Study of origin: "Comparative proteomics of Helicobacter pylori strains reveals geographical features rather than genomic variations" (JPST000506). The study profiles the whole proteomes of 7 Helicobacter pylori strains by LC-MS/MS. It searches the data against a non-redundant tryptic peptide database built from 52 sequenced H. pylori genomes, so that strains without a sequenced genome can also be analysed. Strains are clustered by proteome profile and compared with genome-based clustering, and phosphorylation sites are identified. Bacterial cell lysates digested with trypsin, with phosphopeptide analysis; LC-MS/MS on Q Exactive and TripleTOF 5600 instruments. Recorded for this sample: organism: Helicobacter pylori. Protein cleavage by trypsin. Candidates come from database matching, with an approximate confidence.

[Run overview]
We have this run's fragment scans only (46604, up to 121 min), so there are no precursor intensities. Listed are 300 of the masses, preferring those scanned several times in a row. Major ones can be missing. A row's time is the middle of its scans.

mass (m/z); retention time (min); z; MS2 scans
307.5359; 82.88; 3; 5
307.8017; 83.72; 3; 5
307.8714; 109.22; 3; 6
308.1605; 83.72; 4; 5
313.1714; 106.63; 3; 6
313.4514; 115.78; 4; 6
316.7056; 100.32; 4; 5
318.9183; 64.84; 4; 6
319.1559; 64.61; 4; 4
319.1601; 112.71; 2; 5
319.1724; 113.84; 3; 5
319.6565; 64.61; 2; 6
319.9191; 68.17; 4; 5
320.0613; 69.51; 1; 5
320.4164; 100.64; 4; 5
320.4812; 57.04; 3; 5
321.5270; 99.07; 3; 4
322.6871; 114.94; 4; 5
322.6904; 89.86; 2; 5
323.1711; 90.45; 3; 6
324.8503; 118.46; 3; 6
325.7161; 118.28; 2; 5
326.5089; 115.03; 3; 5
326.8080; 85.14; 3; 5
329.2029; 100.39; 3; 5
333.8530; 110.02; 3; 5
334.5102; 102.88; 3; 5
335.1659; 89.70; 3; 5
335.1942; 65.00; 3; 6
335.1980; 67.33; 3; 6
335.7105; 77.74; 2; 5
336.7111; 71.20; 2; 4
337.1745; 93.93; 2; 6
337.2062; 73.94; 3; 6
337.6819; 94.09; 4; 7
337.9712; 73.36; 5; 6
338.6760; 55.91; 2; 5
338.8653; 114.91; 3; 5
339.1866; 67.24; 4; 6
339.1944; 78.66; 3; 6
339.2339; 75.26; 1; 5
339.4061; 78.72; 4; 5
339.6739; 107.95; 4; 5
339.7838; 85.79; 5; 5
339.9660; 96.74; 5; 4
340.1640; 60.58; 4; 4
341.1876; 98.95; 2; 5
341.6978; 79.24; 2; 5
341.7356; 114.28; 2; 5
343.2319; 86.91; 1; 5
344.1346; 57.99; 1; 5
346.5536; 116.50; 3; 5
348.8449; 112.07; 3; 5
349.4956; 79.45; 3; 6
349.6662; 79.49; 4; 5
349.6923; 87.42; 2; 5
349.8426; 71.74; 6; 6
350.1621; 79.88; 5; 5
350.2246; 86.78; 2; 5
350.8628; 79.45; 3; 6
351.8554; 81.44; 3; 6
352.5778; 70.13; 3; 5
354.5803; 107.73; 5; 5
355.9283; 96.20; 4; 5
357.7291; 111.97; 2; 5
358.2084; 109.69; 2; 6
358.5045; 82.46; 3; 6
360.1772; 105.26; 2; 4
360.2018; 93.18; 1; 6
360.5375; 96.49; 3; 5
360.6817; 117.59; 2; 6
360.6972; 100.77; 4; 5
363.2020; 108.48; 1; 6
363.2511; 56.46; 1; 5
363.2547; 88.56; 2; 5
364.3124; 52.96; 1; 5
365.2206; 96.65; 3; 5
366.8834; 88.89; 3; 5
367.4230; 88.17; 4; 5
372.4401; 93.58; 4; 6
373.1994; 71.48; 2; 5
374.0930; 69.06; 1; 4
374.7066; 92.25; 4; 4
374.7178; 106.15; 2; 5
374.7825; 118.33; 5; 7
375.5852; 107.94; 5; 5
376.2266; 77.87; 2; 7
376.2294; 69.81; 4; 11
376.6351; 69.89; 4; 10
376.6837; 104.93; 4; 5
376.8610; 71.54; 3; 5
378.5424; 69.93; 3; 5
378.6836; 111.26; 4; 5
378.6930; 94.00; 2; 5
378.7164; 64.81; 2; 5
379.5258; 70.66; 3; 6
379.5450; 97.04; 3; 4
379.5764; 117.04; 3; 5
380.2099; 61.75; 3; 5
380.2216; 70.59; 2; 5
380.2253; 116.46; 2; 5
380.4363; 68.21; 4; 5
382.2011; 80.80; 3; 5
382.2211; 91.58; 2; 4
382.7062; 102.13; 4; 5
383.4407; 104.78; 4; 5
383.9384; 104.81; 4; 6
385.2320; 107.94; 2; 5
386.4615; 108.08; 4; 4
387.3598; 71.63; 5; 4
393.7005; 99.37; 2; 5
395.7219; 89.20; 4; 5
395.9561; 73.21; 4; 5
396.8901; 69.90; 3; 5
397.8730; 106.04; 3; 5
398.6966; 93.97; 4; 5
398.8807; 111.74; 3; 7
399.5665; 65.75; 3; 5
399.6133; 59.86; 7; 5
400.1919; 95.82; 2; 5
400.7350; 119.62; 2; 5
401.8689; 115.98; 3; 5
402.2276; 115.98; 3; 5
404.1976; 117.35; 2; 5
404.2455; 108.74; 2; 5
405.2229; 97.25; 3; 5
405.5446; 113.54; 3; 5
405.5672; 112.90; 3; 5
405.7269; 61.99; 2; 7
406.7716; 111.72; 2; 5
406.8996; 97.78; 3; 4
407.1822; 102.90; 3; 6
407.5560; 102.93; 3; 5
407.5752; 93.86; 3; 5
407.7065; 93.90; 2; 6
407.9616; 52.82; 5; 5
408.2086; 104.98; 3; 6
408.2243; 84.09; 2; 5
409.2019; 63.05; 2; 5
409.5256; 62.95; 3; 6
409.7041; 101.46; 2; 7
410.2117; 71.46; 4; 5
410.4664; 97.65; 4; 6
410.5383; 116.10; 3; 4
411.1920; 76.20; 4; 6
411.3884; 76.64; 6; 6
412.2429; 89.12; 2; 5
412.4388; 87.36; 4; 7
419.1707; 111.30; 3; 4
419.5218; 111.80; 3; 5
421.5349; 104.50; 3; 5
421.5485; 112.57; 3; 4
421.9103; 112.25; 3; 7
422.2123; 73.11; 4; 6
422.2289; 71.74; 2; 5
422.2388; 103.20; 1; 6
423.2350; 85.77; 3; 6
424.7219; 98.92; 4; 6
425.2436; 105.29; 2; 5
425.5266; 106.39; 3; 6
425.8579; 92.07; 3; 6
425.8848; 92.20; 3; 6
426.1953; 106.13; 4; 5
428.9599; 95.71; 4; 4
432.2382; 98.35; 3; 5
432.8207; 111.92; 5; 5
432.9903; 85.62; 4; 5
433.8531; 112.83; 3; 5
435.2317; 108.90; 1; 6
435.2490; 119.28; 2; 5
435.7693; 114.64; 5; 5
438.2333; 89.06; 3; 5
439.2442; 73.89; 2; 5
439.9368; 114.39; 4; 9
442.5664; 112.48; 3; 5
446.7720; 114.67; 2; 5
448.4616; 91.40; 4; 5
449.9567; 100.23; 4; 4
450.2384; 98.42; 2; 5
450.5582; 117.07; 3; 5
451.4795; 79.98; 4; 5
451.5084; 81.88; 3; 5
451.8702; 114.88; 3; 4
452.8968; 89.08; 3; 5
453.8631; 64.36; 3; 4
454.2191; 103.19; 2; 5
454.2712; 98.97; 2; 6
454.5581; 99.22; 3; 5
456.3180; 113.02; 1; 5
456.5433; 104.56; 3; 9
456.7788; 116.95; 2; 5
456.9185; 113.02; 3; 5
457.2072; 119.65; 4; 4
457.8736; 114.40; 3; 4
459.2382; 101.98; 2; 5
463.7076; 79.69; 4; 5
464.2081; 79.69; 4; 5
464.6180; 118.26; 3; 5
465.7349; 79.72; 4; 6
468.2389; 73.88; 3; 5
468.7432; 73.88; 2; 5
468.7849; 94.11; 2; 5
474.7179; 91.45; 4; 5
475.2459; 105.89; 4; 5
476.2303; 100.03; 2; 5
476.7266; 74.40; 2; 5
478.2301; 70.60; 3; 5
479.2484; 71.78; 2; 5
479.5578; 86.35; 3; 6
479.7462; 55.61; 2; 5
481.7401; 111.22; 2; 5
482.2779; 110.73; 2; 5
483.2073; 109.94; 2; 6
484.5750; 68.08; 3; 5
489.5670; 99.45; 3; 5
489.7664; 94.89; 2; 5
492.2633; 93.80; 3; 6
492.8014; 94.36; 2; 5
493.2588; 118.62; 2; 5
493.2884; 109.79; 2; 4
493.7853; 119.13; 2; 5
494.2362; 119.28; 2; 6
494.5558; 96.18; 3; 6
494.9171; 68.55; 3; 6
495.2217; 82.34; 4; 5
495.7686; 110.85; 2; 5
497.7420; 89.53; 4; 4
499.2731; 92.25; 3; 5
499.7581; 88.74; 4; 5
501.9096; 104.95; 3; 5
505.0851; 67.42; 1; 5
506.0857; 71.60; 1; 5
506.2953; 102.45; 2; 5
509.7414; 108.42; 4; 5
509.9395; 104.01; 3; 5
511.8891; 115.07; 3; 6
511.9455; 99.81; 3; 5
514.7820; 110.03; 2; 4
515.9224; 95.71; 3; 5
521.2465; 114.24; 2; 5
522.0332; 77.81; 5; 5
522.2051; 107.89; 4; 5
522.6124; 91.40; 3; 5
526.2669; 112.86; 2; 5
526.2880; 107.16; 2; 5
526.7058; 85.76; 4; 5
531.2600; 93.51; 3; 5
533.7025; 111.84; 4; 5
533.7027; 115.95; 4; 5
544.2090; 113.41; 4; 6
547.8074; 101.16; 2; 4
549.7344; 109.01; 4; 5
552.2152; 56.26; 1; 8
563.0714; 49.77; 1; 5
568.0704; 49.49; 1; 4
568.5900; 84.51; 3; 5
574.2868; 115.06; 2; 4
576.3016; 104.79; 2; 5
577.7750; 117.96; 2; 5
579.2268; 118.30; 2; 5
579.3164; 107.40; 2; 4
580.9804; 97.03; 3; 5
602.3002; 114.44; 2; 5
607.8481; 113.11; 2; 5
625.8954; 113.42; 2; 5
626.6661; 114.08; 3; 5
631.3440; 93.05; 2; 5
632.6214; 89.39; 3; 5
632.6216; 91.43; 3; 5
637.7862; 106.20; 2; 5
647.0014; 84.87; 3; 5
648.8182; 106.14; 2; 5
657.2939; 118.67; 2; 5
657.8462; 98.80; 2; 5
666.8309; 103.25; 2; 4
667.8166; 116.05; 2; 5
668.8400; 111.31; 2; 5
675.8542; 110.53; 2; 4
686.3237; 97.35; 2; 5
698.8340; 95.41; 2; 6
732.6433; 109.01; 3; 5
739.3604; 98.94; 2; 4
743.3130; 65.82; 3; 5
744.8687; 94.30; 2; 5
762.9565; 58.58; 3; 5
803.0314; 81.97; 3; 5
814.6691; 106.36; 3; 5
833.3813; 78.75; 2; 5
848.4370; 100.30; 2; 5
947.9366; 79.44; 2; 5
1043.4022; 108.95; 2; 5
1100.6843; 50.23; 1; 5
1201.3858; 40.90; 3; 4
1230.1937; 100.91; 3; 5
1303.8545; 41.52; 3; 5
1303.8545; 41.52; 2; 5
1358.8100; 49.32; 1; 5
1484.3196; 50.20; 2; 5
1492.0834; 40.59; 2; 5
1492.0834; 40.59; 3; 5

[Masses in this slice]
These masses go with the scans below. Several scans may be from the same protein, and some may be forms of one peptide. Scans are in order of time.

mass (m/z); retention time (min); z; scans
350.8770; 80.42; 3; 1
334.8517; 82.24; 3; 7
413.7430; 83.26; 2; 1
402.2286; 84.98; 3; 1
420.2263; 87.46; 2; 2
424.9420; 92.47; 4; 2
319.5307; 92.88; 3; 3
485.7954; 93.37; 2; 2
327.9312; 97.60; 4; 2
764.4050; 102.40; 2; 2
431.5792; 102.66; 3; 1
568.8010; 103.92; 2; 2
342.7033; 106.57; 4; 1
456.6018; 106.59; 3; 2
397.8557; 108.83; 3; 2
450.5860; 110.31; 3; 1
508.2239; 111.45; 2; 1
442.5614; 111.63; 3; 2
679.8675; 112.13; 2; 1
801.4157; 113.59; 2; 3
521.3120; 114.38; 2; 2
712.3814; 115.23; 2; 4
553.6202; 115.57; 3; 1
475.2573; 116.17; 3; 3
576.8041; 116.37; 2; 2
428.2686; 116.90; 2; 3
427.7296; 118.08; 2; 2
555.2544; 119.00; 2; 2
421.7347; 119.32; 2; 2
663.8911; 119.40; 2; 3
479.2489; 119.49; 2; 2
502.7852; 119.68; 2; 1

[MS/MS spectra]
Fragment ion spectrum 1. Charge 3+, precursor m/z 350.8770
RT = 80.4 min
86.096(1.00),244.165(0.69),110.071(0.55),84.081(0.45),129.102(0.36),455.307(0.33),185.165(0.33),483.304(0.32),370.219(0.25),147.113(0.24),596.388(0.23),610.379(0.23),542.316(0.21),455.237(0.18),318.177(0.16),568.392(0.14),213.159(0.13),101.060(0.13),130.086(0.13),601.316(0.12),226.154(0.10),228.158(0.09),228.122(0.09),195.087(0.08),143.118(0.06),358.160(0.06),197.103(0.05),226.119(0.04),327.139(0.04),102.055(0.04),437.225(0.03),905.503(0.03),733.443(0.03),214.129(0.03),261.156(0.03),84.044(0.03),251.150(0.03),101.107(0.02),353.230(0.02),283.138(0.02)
ID: GRVGILHGNK
Assignment confidence: 99%
Labelled peaks: 84.081 is immonium K-17 | 86.096 is immonium L/I | 101.107 is immonium K | 110.071 is immonium H | 129.102 is y1-18 | 130.086 is y1-17 | 147.113 is y1 | 195.087 is int HG | 197.103 is b2-17 | 214.129 is b2 | 228.122 is y4^2 | 251.150 is int LH | 261.156 is y2 | 318.177 is y3 | 370.219 is b4 | 437.225 is y4-18 | 455.237 is y4 | 455.307 is a5 | 483.304 is b5 | 568.392 is a6 | 596.388 is b6 | 733.443 is b7

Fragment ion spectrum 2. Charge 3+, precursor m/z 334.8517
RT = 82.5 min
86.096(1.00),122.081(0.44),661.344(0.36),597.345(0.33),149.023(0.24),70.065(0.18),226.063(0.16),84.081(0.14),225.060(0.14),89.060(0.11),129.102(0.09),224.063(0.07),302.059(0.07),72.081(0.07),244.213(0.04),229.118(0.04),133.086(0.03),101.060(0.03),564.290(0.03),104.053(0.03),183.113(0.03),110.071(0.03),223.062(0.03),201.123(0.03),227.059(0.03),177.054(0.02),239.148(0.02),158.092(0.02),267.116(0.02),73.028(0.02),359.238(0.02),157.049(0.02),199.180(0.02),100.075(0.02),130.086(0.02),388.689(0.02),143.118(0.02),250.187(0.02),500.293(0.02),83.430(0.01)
ID: ILDPNM(+15.99)RK
Assignment confidence: 90%
Labelled peaks: 70.065 is immonium P | 84.081 is immonium K-17 | 86.096 is immonium L/I | 104.053 is immonium M | 129.102 is y1-18 | 130.086 is y1-17 | 199.180 is a2 | 201.123 is int LD-28 | 229.118 is int LD | 388.689 is y6^2 | 500.293 is y4-64 | 564.290 is y4 | 597.345 is y5-64 | 661.344 is y5

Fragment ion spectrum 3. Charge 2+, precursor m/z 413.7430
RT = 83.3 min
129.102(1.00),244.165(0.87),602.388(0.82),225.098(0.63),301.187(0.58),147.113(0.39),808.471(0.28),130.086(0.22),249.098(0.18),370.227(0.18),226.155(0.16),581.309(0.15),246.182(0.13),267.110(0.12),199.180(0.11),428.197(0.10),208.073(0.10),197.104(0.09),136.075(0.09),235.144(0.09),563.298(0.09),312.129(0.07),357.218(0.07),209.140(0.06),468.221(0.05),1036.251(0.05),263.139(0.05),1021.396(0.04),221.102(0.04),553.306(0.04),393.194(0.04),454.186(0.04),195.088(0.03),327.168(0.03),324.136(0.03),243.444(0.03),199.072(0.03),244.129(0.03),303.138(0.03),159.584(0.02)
ID: SHSVGLVK
Assignment confidence: 99%
Labelled peaks: 129.102 is y1-18 | 130.086 is y1-17 | 147.113 is y1 | 197.104 is a2 | 225.098 is b2 | 244.129 is int SVG | 246.182 is y2 | 312.129 is b3 | 370.227 is y7^2 | 468.221 is b5 | 553.306 is a6 | 563.298 is b6-18 | 581.309 is b6 | 602.388 is y6

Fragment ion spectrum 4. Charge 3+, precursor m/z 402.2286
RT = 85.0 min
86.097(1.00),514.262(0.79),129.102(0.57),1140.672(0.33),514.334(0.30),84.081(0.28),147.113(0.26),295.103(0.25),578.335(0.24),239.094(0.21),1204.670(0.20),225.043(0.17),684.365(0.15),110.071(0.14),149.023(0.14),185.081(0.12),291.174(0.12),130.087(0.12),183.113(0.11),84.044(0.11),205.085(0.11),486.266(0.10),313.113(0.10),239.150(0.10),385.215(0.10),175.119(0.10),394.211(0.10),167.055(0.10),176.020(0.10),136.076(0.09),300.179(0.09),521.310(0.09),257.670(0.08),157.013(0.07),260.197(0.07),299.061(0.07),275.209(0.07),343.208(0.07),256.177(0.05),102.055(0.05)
ID: VREELGM(+15.99)VKK
Assignment confidence: 99%
Labelled peaks: 84.044 is immonium E-18 | 84.081 is immonium K-17 | 86.097 is immonium L/I | 102.055 is immonium E | 129.102 is y1-18 | 130.087 is y1-17 | 147.113 is y1 | 239.150 is b2-17 | 256.177 is b2 | 275.209 is y2 | 385.215 is b3 | 486.266 is a4 | 514.262 is b4 | 514.334 is y5-64 | 521.310 is y4 | 578.335 is y5 | 684.365 is b6 | 1204.670 is p

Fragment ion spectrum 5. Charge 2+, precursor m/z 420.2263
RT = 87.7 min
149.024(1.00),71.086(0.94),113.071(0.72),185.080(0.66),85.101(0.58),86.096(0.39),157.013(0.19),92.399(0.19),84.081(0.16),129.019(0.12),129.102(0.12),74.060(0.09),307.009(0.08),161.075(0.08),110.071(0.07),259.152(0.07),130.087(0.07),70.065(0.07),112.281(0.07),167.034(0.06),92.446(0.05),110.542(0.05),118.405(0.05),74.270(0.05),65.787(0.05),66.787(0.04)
ID: unassigned

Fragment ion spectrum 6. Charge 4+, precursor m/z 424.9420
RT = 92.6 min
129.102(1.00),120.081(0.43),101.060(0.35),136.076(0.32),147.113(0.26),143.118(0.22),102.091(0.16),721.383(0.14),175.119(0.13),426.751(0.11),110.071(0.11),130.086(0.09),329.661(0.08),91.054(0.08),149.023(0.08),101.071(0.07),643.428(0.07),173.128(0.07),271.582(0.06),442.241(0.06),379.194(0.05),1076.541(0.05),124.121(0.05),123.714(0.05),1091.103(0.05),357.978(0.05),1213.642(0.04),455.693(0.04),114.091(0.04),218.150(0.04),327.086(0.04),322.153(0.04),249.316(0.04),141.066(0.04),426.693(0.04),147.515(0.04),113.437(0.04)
ID: no confident match

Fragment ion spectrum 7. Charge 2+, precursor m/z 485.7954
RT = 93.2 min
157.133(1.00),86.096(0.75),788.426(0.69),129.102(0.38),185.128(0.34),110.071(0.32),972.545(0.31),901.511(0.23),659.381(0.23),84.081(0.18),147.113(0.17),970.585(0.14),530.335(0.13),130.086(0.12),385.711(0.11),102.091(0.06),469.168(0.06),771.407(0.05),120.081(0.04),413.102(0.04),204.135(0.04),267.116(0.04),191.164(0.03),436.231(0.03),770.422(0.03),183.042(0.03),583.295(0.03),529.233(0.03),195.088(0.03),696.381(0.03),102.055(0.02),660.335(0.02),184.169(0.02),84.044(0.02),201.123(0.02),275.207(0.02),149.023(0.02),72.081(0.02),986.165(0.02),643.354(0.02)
ID: HGQLFIKK
Assignment confidence: 98%
Labelled peaks: 84.044 is immonium Q-17 | 84.081 is immonium K-17 | 86.096 is immonium L/I | 110.071 is immonium H | 120.081 is immonium F | 129.102 is y1-18 | 130.086 is y1-17 | 147.113 is y1 | 195.088 is b2 | 275.207 is y2 | 436.231 is b4 | 583.295 is b5 | 696.381 is b6 | 970.585 is p

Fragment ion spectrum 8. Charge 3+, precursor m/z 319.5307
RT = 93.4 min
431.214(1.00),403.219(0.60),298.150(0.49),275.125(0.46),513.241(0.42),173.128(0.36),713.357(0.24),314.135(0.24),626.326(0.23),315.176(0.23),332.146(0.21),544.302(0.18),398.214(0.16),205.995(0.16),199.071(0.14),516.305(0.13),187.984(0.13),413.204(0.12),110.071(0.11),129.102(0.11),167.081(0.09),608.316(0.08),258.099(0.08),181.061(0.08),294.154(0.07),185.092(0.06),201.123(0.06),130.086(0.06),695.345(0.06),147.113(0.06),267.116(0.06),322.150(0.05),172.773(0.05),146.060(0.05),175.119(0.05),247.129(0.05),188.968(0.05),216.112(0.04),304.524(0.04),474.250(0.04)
ID: unknown

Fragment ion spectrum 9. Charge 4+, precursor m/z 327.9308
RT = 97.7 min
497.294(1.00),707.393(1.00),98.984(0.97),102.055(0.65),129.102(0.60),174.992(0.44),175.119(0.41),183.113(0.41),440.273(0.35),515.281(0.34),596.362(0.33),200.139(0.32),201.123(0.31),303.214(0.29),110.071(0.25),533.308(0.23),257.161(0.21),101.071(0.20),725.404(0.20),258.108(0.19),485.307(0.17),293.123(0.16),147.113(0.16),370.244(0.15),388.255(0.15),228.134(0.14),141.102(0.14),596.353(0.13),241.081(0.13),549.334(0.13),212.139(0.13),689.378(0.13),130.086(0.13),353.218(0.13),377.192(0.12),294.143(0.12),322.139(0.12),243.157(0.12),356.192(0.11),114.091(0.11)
ID: NIQEVEVGHKR
Assignment confidence: 99%
Labelled peaks: 101.071 is immonium Q | 102.055 is immonium E | 110.071 is immonium H | 175.119 is y1 | 200.139 is a2 | 228.134 is b2 | 303.214 is y2 | 356.192 is b3 | 440.273 is y3 | 497.294 is y4 | 596.362 is y5 | 707.393 is y6-18 | 725.404 is y6

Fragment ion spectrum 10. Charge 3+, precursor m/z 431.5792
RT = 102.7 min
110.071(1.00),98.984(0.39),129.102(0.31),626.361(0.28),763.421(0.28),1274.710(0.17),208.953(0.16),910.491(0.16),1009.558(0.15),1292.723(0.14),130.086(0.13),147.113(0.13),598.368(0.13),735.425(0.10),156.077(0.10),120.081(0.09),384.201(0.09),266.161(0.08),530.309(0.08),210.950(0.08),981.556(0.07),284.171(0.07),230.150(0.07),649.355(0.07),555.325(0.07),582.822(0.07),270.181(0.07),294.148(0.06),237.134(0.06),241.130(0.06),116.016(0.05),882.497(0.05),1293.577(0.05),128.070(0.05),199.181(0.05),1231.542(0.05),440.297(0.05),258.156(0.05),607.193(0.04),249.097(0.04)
ID: TRPLSAHFVHK
Assignment confidence: 99%
Labelled peaks: 110.071 is immonium H | 120.081 is immonium F | 129.102 is y1-18 | 130.086 is y1-17 | 147.113 is y1 | 237.134 is int VH | 241.130 is b2-17 | 258.156 is b2 | 266.161 is y2-18 | 284.171 is y2 | 384.201 is int HFV | 530.309 is y4 | 555.325 is b5 | 598.368 is a6 | 626.361 is b6 | 735.425 is a7 | 763.421 is b7 | 882.497 is a8 | 910.491 is b8 | 1009.558 is b9 | 1292.723 is p

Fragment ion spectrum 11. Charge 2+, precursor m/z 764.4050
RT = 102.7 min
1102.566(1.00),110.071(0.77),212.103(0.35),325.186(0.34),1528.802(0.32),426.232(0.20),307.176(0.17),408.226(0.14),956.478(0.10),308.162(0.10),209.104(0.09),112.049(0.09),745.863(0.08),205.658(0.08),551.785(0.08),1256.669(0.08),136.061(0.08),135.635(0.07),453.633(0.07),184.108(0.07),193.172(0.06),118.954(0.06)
ID: NPLTPTNHANHAIK
Assignment confidence: 60%
Labelled peaks: 110.071 is immonium H | 184.108 is a2 | 209.104 is int HA | 212.103 is b2 | 307.176 is b3-18 | 308.162 is b3-17 | 325.186 is b3 | 408.226 is b4-18 | 426.232 is b4 | 551.785 is y10^2 | 1102.566 is y10

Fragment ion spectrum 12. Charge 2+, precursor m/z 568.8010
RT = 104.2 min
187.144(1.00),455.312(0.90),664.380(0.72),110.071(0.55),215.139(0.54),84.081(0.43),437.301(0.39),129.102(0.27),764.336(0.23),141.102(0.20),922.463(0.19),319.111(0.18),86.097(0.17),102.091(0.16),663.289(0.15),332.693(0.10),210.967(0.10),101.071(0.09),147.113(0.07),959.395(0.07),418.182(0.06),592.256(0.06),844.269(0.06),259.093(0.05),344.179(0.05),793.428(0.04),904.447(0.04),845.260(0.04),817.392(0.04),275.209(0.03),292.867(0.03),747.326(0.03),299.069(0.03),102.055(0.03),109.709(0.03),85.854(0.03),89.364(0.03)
ID: TLEEPPSHVK
Assignment confidence: 90%
Labelled peaks: 84.081 is immonium K-17 | 86.097 is immonium L/I | 102.055 is immonium E | 110.071 is immonium H | 129.102 is y1-18 | 147.113 is y1 | 187.144 is a2 | 215.139 is b2 | 259.093 is int EE | 332.693 is y6^2 | 344.179 is b3 | 664.380 is y6 | 793.428 is y7 | 904.447 is y8-18 | 922.463 is y8

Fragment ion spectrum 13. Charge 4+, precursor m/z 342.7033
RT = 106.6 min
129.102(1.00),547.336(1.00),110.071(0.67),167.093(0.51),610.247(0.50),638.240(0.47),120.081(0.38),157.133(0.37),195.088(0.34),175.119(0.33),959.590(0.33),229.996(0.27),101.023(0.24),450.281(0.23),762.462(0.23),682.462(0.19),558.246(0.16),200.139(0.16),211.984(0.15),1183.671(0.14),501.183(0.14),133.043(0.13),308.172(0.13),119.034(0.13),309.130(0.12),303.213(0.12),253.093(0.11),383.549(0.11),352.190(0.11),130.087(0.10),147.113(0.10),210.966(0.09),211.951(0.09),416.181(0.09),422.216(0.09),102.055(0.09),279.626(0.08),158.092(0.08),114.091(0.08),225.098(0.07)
ID: AIGHNISKPFKR
Assignment confidence: 99%
Labelled peaks: 110.071 is immonium H | 120.081 is immonium F | 157.133 is a2 | 158.092 is y1-17 | 175.119 is y1 | 303.213 is y2 | 308.172 is int IGH | 309.130 is int GHN | 422.216 is int IGHN | 450.281 is y3 | 547.336 is y4 | 762.462 is y6 | 1183.671 is y10

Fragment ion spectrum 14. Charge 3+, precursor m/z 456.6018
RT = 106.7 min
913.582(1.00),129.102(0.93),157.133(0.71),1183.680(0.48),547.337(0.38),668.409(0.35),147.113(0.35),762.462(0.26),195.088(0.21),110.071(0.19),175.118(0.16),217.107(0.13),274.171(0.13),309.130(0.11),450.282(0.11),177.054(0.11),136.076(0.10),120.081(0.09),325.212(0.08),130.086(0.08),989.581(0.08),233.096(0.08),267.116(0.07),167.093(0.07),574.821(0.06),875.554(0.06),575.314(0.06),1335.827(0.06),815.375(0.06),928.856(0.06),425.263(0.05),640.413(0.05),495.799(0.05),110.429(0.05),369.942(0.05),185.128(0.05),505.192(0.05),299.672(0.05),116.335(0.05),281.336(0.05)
Same neutral mass as scan 13, at another charge and at about the same time. The peaks in common include scan 13's y1, y3, y4, y6 and y10.
ID: AIGHNISKPFKR
Assignment confidence: 99%
Labelled peaks: 110.071 is immonium H | 120.081 is immonium F | 157.133 is a2 | 175.118 is y1 | 185.128 is b2 | 274.171 is y4^2 | 309.130 is int GHN | 450.282 is y3 | 547.337 is y4 | 762.462 is y6 | 875.554 is y7 | 989.581 is y8 | 1183.680 is y10

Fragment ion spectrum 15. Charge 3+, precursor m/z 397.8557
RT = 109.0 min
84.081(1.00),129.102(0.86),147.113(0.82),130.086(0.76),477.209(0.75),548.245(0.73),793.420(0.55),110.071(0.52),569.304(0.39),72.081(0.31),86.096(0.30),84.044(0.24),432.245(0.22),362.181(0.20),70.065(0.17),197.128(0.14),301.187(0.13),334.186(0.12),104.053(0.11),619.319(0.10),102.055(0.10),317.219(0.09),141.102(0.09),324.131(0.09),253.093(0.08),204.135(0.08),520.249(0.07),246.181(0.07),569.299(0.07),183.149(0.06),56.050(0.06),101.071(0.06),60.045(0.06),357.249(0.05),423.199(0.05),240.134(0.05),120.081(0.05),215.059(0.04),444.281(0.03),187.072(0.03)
ID: no reliable match

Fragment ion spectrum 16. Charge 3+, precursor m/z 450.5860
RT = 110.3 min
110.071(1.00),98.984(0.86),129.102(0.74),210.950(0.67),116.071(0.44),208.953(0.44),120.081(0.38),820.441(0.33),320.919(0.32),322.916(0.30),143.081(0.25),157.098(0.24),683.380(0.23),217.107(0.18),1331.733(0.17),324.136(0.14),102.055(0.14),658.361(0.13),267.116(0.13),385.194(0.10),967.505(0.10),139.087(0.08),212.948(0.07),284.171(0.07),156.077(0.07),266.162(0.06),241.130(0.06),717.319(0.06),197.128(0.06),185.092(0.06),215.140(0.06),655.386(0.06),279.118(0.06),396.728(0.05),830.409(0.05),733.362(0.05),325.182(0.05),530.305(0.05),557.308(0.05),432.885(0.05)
ID: unassigned

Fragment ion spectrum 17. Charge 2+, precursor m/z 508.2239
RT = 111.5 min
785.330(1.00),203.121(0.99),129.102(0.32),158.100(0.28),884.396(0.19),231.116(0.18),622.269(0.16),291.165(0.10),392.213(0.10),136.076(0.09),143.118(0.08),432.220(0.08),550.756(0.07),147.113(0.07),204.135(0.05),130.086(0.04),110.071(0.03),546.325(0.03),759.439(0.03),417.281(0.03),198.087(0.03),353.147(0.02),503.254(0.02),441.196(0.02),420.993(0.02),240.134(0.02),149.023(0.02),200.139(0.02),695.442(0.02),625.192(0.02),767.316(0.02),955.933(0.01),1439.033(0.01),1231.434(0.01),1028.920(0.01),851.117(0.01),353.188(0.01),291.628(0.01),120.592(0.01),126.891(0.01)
ID: MVYDDTSGK
Assignment confidence: 99%
Labelled peaks: 129.102 is y1-18 | 130.086 is y1-17 | 136.076 is immonium Y | 147.113 is y1 | 203.121 is a2 | 204.135 is y2 | 231.116 is b2 | 291.165 is y3 | 392.213 is y4 | 622.269 is y6 | 767.316 is y7-18 | 785.330 is y7 | 884.396 is y8

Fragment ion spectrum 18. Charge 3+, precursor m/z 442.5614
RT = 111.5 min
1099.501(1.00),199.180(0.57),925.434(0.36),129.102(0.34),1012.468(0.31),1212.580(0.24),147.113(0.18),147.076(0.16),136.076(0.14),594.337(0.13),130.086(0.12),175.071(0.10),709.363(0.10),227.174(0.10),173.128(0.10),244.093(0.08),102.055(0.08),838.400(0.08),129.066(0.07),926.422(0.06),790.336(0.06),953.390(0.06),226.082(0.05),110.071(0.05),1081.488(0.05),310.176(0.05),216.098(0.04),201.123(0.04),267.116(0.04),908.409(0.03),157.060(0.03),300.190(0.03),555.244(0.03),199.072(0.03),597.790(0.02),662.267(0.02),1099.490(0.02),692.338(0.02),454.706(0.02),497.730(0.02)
ID: LLSSSEDRQYK
Assignment confidence: 99%
Labelled peaks: 102.055 is immonium E | 129.102 is y1-18 | 130.086 is y1-17 | 136.076 is immonium Y | 147.076 is y2-17^2 | 147.113 is y1 | 157.060 is int SS-18 | 173.128 is int LS-28 | 175.071 is int SS | 199.180 is a2 | 201.123 is int LS | 227.174 is b2 | 310.176 is y2 | 454.706 is y7-17^2 | 497.730 is y8-18^2 | 594.337 is y4 | 597.790 is y10-18^2 | 692.338 is y5-17 | 709.363 is y5 | 838.400 is y6 | 908.409 is y7-17 | 925.434 is y7 | 1012.468 is y8 | 1081.488 is y9-18 | 1099.501 is y9 | 1212.580 is y10

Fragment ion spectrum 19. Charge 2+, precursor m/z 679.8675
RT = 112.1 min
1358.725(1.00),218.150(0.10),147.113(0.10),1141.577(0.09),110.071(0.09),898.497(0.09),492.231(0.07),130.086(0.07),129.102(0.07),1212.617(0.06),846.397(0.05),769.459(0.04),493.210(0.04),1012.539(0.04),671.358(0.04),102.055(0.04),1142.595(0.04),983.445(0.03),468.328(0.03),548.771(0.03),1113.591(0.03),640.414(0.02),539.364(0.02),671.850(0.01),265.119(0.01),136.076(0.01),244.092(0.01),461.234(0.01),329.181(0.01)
ID: RVVIATEENEAK
Assignment confidence: 99%
Labelled peaks: 102.055 is immonium E | 129.102 is y1-18 | 130.086 is y1-17 | 147.113 is y1 | 218.150 is y2 | 329.181 is y3-18 | 461.234 is y4 | 468.328 is b4 | 539.364 is b5 | 640.414 is b6 | 671.358 is p-17^2 | 769.459 is b7 | 898.497 is b8 | 1012.539 is b9 | 1113.591 is a10 | 1141.577 is b10 | 1212.617 is b11 | 1358.725 is p

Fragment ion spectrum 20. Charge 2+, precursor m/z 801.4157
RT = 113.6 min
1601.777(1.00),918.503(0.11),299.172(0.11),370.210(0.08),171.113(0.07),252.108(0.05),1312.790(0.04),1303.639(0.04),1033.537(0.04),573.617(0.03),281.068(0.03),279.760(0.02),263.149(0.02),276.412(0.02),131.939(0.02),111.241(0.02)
ID: AVQAAQDGQTLESRK
Assignment confidence: 90%
Labelled peaks: 171.113 is b2 | 299.172 is b3 | 370.210 is b4 | 918.503 is y8 | 1033.537 is y9

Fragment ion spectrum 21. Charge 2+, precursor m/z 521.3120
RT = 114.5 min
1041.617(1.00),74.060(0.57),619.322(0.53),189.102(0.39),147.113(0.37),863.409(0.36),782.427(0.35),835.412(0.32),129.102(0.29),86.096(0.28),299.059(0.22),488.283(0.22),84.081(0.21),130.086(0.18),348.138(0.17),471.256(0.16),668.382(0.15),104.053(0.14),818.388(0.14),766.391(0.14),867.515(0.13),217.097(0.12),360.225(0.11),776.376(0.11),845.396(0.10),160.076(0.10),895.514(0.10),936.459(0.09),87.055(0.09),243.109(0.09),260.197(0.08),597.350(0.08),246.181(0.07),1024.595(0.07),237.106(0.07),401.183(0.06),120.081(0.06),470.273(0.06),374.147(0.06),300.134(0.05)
ID: ARANLAANLK
Assignment confidence: 90%
Labelled peaks: 84.081 is immonium K-17 | 86.096 is immonium L/I | 87.055 is immonium N | 129.102 is y1-18 | 130.086 is y1-17 | 147.113 is y1 | 260.197 is y2 | 597.350 is b6 | 668.382 is b7 | 782.427 is b8 | 867.515 is a9 | 895.514 is b9 | 1041.617 is p

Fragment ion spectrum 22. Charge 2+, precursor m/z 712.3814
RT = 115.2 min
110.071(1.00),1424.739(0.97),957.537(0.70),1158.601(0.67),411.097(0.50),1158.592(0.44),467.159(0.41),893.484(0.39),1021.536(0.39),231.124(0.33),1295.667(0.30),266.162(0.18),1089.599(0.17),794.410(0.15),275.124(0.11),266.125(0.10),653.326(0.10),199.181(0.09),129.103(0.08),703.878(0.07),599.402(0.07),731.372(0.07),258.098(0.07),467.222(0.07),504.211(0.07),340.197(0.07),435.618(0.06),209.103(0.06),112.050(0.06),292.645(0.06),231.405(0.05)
ID: KHHQVSIAFSGGR
Assignment confidence: 90%
Labelled peaks: 110.071 is immonium H | 266.125 is int HQ | 266.162 is b2 | 275.124 is int HH | 703.878 is p-17^2 | 794.410 is y8 | 893.484 is y9 | 1021.536 is y10 | 1158.601 is y11 | 1295.667 is y12

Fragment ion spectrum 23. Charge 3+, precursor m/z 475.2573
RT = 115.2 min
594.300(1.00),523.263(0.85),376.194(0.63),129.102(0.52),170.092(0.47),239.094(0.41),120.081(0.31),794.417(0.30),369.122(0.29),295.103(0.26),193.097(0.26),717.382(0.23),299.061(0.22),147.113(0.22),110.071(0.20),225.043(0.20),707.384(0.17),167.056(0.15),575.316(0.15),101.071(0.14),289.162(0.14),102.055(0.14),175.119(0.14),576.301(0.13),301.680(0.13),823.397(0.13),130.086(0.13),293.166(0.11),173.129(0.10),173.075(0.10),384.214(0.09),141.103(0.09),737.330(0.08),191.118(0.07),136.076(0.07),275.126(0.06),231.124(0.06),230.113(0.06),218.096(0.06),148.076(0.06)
ID: KHHQVSIAFSGGR
Assignment confidence: 99%
Labelled peaks: 101.071 is immonium Q | 110.071 is immonium H | 120.081 is immonium F | 175.119 is y1 | 275.126 is int HH | 289.162 is y3 | 376.194 is y4 | 523.263 is y5 | 594.300 is y6 | 707.384 is y7 | 717.382 is b6 | 794.417 is y8

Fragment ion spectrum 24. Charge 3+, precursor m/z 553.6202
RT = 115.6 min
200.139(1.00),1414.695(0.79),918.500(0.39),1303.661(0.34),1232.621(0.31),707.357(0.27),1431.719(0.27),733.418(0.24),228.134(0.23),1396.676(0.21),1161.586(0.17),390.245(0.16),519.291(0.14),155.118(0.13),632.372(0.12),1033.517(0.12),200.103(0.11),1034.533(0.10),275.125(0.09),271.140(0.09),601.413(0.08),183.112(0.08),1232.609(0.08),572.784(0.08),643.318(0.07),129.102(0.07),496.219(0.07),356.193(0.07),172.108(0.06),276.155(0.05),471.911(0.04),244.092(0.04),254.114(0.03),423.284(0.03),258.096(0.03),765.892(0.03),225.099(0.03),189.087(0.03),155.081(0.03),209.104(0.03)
Relative to scan 20, the neutral mass is about 57.02 Da heavier. Shared peaks include scan 20's y8. Moved by the same mass: scan 20's b2 to 228.134, b3 to 356.193.
ID: (+57.02)-AVQAAQDGQTLESRK
Assignment confidence: 80%
Labelled peaks: 129.102 is y1-18 | 172.108 is int QA-28 | 200.103 is int QA | 200.139 is a2 | 228.134 is b2 | 244.092 is int QD | 271.140 is int QAA | 356.193 is b3 | 390.245 is y3 | 519.291 is y4 | 572.784 is y10-17^2 | 632.372 is y5 | 707.357 is y13-18^2 | 733.418 is y6 | 765.892 is y14^2 | 918.500 is y8 | 1161.586 is y10 | 1232.621 is y11 | 1303.661 is y12 | 1414.695 is y13-17 | 1431.719 is y13

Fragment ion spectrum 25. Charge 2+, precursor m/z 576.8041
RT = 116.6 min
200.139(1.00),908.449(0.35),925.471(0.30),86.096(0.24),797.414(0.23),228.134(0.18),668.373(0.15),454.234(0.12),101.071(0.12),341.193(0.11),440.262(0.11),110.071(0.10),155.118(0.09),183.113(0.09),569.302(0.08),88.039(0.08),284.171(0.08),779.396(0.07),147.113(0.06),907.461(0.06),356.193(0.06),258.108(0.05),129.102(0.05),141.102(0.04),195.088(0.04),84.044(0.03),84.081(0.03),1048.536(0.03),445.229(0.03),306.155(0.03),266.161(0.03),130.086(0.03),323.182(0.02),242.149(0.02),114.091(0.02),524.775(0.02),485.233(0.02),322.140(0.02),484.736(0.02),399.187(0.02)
Compared with scan 9, this peptide measures about 156.10 Da lighter. Recurring here: scan 9's b2 and b3. Moved by the same mass: that scan's y2 to 147.113 (y1 here), y3 to 284.171 (y2 here), y4 to 341.193 (y3 here), y5 to 440.262 (y4 here), y6 to 569.302 (y5 here).
ID: NIQEVEVGHK
Assignment confidence: 99%
Labelled peaks: 84.044 is immonium E-18 | 84.081 is immonium K-17 | 86.096 is immonium L/I | 101.071 is immonium Q | 110.071 is immonium H | 129.102 is y1-18 | 130.086 is y1-17 | 147.113 is y1 | 195.088 is int GH | 200.139 is a2 | 228.134 is b2 | 242.149 is int IQ | 258.108 is int QE | 266.161 is y2-18 | 284.171 is y2 | 323.182 is y3-18 | 341.193 is y3 | 356.193 is b3 | 440.262 is y4 | 454.234 is y8-18^2 | 485.233 is b4 | 569.302 is y5 | 668.373 is y6 | 797.414 is y7 | 907.461 is y8-18 | 908.449 is y8-17 | 925.471 is y8

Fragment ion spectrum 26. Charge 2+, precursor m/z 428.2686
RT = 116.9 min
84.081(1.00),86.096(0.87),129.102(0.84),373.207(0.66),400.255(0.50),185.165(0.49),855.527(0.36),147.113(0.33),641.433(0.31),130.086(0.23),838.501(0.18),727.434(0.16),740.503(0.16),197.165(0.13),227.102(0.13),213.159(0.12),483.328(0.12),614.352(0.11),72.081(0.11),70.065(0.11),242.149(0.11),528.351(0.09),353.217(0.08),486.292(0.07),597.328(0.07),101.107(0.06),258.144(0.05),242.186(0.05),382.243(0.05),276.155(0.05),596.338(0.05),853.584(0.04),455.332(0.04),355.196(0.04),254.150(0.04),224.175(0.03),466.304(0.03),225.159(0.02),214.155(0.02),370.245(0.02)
ID: KIQIPEK
Assignment confidence: 99%
Labelled peaks: 70.065 is immonium P | 84.081 is immonium K-17 | 86.096 is immonium L/I | 101.107 is a1 | 129.102 is y1-18 | 130.086 is y1-17 | 147.113 is y1 | 214.155 is int IQ-28 | 224.175 is b2-18 | 225.159 is b2-17 | 227.102 is int PE | 242.149 is int IQ | 242.186 is b2 | 258.144 is y2-18 | 276.155 is y2 | 353.217 is b3-17 | 355.196 is y3-18 | 370.245 is b3 | 373.207 is y3 | 455.332 is a4 | 466.304 is b4-17 | 483.328 is b4 | 486.292 is y4 | 596.338 is y5-18 | 597.328 is y5-17 | 614.352 is y5 | 727.434 is y6 | 855.527 is p

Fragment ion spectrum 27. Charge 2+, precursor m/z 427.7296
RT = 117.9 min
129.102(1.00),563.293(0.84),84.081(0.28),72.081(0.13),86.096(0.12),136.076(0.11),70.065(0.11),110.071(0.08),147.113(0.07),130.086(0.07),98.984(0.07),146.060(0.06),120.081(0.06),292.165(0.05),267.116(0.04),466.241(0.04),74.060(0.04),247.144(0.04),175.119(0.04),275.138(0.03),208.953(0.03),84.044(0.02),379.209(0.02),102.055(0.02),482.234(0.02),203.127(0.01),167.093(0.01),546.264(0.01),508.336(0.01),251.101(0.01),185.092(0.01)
ID: YKPSFGR
Assignment confidence: 95%
Labelled peaks: 70.065 is immonium P | 84.081 is immonium K-17 | 120.081 is immonium F | 136.076 is immonium Y | 175.119 is y1 | 275.138 is b2-17 | 292.165 is b2 | 379.209 is y3 | 466.241 is y4 | 546.264 is y5-17 | 563.293 is y5

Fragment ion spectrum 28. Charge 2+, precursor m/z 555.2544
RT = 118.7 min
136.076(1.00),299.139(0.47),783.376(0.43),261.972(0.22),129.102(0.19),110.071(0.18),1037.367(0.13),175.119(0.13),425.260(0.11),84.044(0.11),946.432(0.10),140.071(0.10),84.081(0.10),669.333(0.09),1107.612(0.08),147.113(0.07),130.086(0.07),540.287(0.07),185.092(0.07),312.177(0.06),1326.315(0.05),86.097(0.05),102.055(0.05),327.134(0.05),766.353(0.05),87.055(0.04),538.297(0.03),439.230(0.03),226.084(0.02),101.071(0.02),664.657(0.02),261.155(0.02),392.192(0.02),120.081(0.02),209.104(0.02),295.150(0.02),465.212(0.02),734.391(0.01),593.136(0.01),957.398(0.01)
ID: YYNEDIHR
Assignment confidence: 99%
Labelled peaks: 84.044 is immonium E-18 | 86.097 is immonium L/I | 87.055 is immonium N | 102.055 is immonium E | 110.071 is immonium H | 136.076 is immonium Y | 175.119 is y1 | 295.150 is y2-17 | 299.139 is a2 | 312.177 is y2 | 327.134 is b2 | 392.192 is y6^2 | 425.260 is y3 | 465.212 is y7-17^2 | 540.287 is y4 | 669.333 is y5 | 766.353 is y6-17 | 783.376 is y6 | 946.432 is y7

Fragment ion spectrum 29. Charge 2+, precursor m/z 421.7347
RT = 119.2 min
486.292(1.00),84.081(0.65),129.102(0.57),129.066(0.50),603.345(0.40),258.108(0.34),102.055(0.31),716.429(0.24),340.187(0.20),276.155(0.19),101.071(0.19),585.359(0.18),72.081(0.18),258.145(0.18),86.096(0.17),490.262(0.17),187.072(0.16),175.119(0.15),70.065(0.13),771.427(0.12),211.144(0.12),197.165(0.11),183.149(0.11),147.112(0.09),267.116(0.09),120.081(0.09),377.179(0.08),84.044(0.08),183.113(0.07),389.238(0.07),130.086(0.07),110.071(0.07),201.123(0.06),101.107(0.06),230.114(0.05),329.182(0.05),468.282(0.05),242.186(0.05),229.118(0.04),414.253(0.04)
ID: AGEVPLEK
Assignment confidence: 99%
Labelled peaks: 70.065 is immonium P | 72.081 is immonium V | 84.044 is immonium E-18 | 84.081 is immonium K-17 | 86.096 is immonium L/I | 101.071 is a2 | 101.107 is immonium K | 102.055 is immonium E | 129.066 is b2 | 129.102 is y1-18 | 130.086 is y1-17 | 147.112 is y1 | 183.149 is int PL-28 | 187.072 is int GE | 201.123 is int EV-28 | 211.144 is int PL | 229.118 is int EV | 230.114 is a3 | 258.108 is b3 | 258.145 is y2-18 | 276.155 is y2 | 340.187 is int PLE | 389.238 is y3 | 468.282 is y4-18 | 486.292 is y4 | 585.359 is y5 | 771.427 is y7

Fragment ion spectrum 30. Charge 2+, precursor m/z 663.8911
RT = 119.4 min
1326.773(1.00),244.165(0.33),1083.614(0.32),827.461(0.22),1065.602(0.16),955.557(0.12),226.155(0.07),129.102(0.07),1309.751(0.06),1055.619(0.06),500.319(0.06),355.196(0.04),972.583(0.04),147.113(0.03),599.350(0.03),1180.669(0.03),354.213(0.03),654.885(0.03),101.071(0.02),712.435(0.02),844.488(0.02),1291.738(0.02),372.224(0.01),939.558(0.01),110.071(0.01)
ID: RIISEIDKQPK
Assignment confidence: 99%
Labelled peaks: 101.071 is immonium Q | 129.102 is y1-18 | 147.113 is y1 | 226.155 is y2-18 | 244.165 is y2 | 354.213 is y3-18 | 355.196 is y3-17 | 372.224 is y3 | 500.319 is y4 | 599.350 is b5 | 654.885 is p-18^2 | 712.435 is b6 | 827.461 is b7 | 955.557 is b8 | 1055.619 is a9 | 1065.602 is b9-18 | 1083.614 is b9 | 1180.669 is b10 | 1326.773 is p

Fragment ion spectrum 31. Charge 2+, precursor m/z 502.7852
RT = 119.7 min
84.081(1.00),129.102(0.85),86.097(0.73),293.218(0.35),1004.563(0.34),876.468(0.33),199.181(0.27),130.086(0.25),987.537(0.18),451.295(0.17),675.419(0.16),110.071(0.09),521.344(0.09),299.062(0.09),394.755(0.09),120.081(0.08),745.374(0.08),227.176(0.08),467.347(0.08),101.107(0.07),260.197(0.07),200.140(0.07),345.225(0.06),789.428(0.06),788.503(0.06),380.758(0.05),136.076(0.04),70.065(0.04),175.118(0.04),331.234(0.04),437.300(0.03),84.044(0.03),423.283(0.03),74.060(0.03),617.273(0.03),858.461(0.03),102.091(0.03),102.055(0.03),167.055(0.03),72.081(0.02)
ID: KSDLETAIK
Assignment confidence: 99%
Labelled peaks: 74.060 is immonium T | 84.044 is immonium E-18 | 84.081 is immonium K-17 | 86.097 is immonium L/I | 101.107 is a1 | 102.055 is immonium E | 129.102 is y1-18 | 130.086 is y1-17 | 260.197 is y2 | 331.234 is y3 | 745.374 is b7 | 858.461 is b8 | 876.468 is y8 | 1004.563 is p

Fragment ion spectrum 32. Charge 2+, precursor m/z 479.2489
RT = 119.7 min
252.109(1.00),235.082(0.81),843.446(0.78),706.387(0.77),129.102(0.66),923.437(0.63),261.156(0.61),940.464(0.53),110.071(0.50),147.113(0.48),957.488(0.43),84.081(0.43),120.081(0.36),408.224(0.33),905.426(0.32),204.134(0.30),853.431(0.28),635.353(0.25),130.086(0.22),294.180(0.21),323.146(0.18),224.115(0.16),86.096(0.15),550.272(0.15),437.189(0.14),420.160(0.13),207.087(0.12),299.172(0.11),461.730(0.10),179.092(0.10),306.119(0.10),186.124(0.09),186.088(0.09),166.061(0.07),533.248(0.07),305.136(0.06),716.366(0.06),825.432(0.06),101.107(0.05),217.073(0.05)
ID: NHANLFGGK
Assignment confidence: 99%
Labelled peaks: 84.081 is immonium K-17 | 86.096 is immonium L/I | 101.107 is immonium K | 110.071 is immonium H | 120.081 is immonium F | 129.102 is y1-18 | 130.086 is y1-17 | 147.113 is y1 | 186.088 is int AN | 186.124 is y2-18 | 204.134 is y2 | 224.115 is a2 | 235.082 is b2-17 | 252.109 is b2 | 261.156 is y3 | 299.172 is int ANL | 305.136 is b3-18 | 306.119 is b3-17 | 323.146 is b3 | 408.224 is y4 | 420.160 is b4-17 | 437.189 is b4 | 533.248 is b5-17 | 550.272 is b5 | 635.353 is y6 | 706.387 is y7 | 843.446 is y8 | 957.488 is p

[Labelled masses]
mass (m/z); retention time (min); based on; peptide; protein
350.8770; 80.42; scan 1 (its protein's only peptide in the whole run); GRVGILHGNK; trpB (rests on one peptide)
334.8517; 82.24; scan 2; ILDPNM(+15.99)RK; bipA
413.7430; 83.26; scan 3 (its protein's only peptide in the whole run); SHSVGLVK; a variant or close relative of dut (rests on one peptide)
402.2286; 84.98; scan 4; VREELGM(+15.99)VKK; lpp20
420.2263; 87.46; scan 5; unlabelled; -
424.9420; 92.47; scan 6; unlabelled; -
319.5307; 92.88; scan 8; unlabelled; -
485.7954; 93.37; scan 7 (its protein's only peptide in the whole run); HGQLFIKK; DUF874 family protein (A0A7G1HNC6) (rests on one peptide)
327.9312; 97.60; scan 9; NIQEVEVGHKR; pgk
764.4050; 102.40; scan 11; NPLTPTNHANHAIK (uncertain); a variant or close relative of Flagellar hook-length control protein FliK (A0A7K1P1B0), if the peptide is right
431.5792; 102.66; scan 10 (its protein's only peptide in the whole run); TRPLSAHFVHK; cah (rests on one peptide)
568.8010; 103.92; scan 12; TLEEPPSHVK; dnaX
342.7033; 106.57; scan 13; AIGHNISKPFKR; aspS
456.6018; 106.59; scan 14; AIGHNISKPFKR; aspS
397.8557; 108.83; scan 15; unlabelled; -
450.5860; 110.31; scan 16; unlabelled; -
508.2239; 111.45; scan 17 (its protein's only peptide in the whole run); MVYDDTSGK; Rhodanese-like domain-containing protein (A0A7K1P025) (rests on one peptide)
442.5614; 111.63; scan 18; LLSSSEDRQYK; ribB
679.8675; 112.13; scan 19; RVVIATEENEAK; Bifunctional diaminohydroxyphosphoribosylaminopyrimidine deaminase/5-amino-6-(5-phosphoribosylamino)uracil reductase (A0AAE7P6B4)
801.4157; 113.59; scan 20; AVQAAQDGQTLESRK; a variant or close relative of flaB
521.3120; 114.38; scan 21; ARANLAANLK; lpp20
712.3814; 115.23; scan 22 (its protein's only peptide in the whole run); KHHQVSIAFSGGR; pgl (rests on one peptide)
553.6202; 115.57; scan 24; (+57.02)-AVQAAQDGQTLESRK (uncertain); a variant or close relative of flaB, if the peptide is right
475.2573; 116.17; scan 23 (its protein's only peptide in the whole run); KHHQVSIAFSGGR; pgl (rests on one peptide)
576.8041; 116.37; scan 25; NIQEVEVGHK; pgk
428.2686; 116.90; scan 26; KIQIPEK; a variant or close relative of HP_0175
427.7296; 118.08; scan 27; YKPSFGR; dnaX
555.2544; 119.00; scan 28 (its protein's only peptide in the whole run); YYNEDIHR; speE (rests on one peptide)
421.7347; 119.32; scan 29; AGEVPLEK; a variant or close relative of metG
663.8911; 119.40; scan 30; RIISEIDKQPK; HP_0175 (or a close relative)
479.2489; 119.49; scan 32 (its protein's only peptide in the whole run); NHANLFGGK; ATPase AAA (A0A1A9H824) (rests on one peptide)
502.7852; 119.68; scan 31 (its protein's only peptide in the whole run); KSDLETAIK; prfA (rests on one peptide)

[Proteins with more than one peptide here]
- Scans 4 and 21: 2 peptides of LPP20 lipoprotein (lpp20, P0A0V0). These scans cover residues 89-98 and 166-175 of its 175 residues.
- Scans 9 and 25: 2 peptides of Phosphoglycerate kinase (pgk, A0A1A9HBL0). These scans cover residues 13-23 of its 402 residues.
- Scans 12 and 27: 2 peptides of DNA polymerase III subunit gamma/tau (dnaX, A0A2A6XF05). These scans cover residues 111-117 and 140-149 of its 600 residues.
- Scans 26 and 30: 2 peptides of Putative peptidyl-prolyl cis-trans isomerase HP_0175 (HP_0175, P56112) or of its close relatives.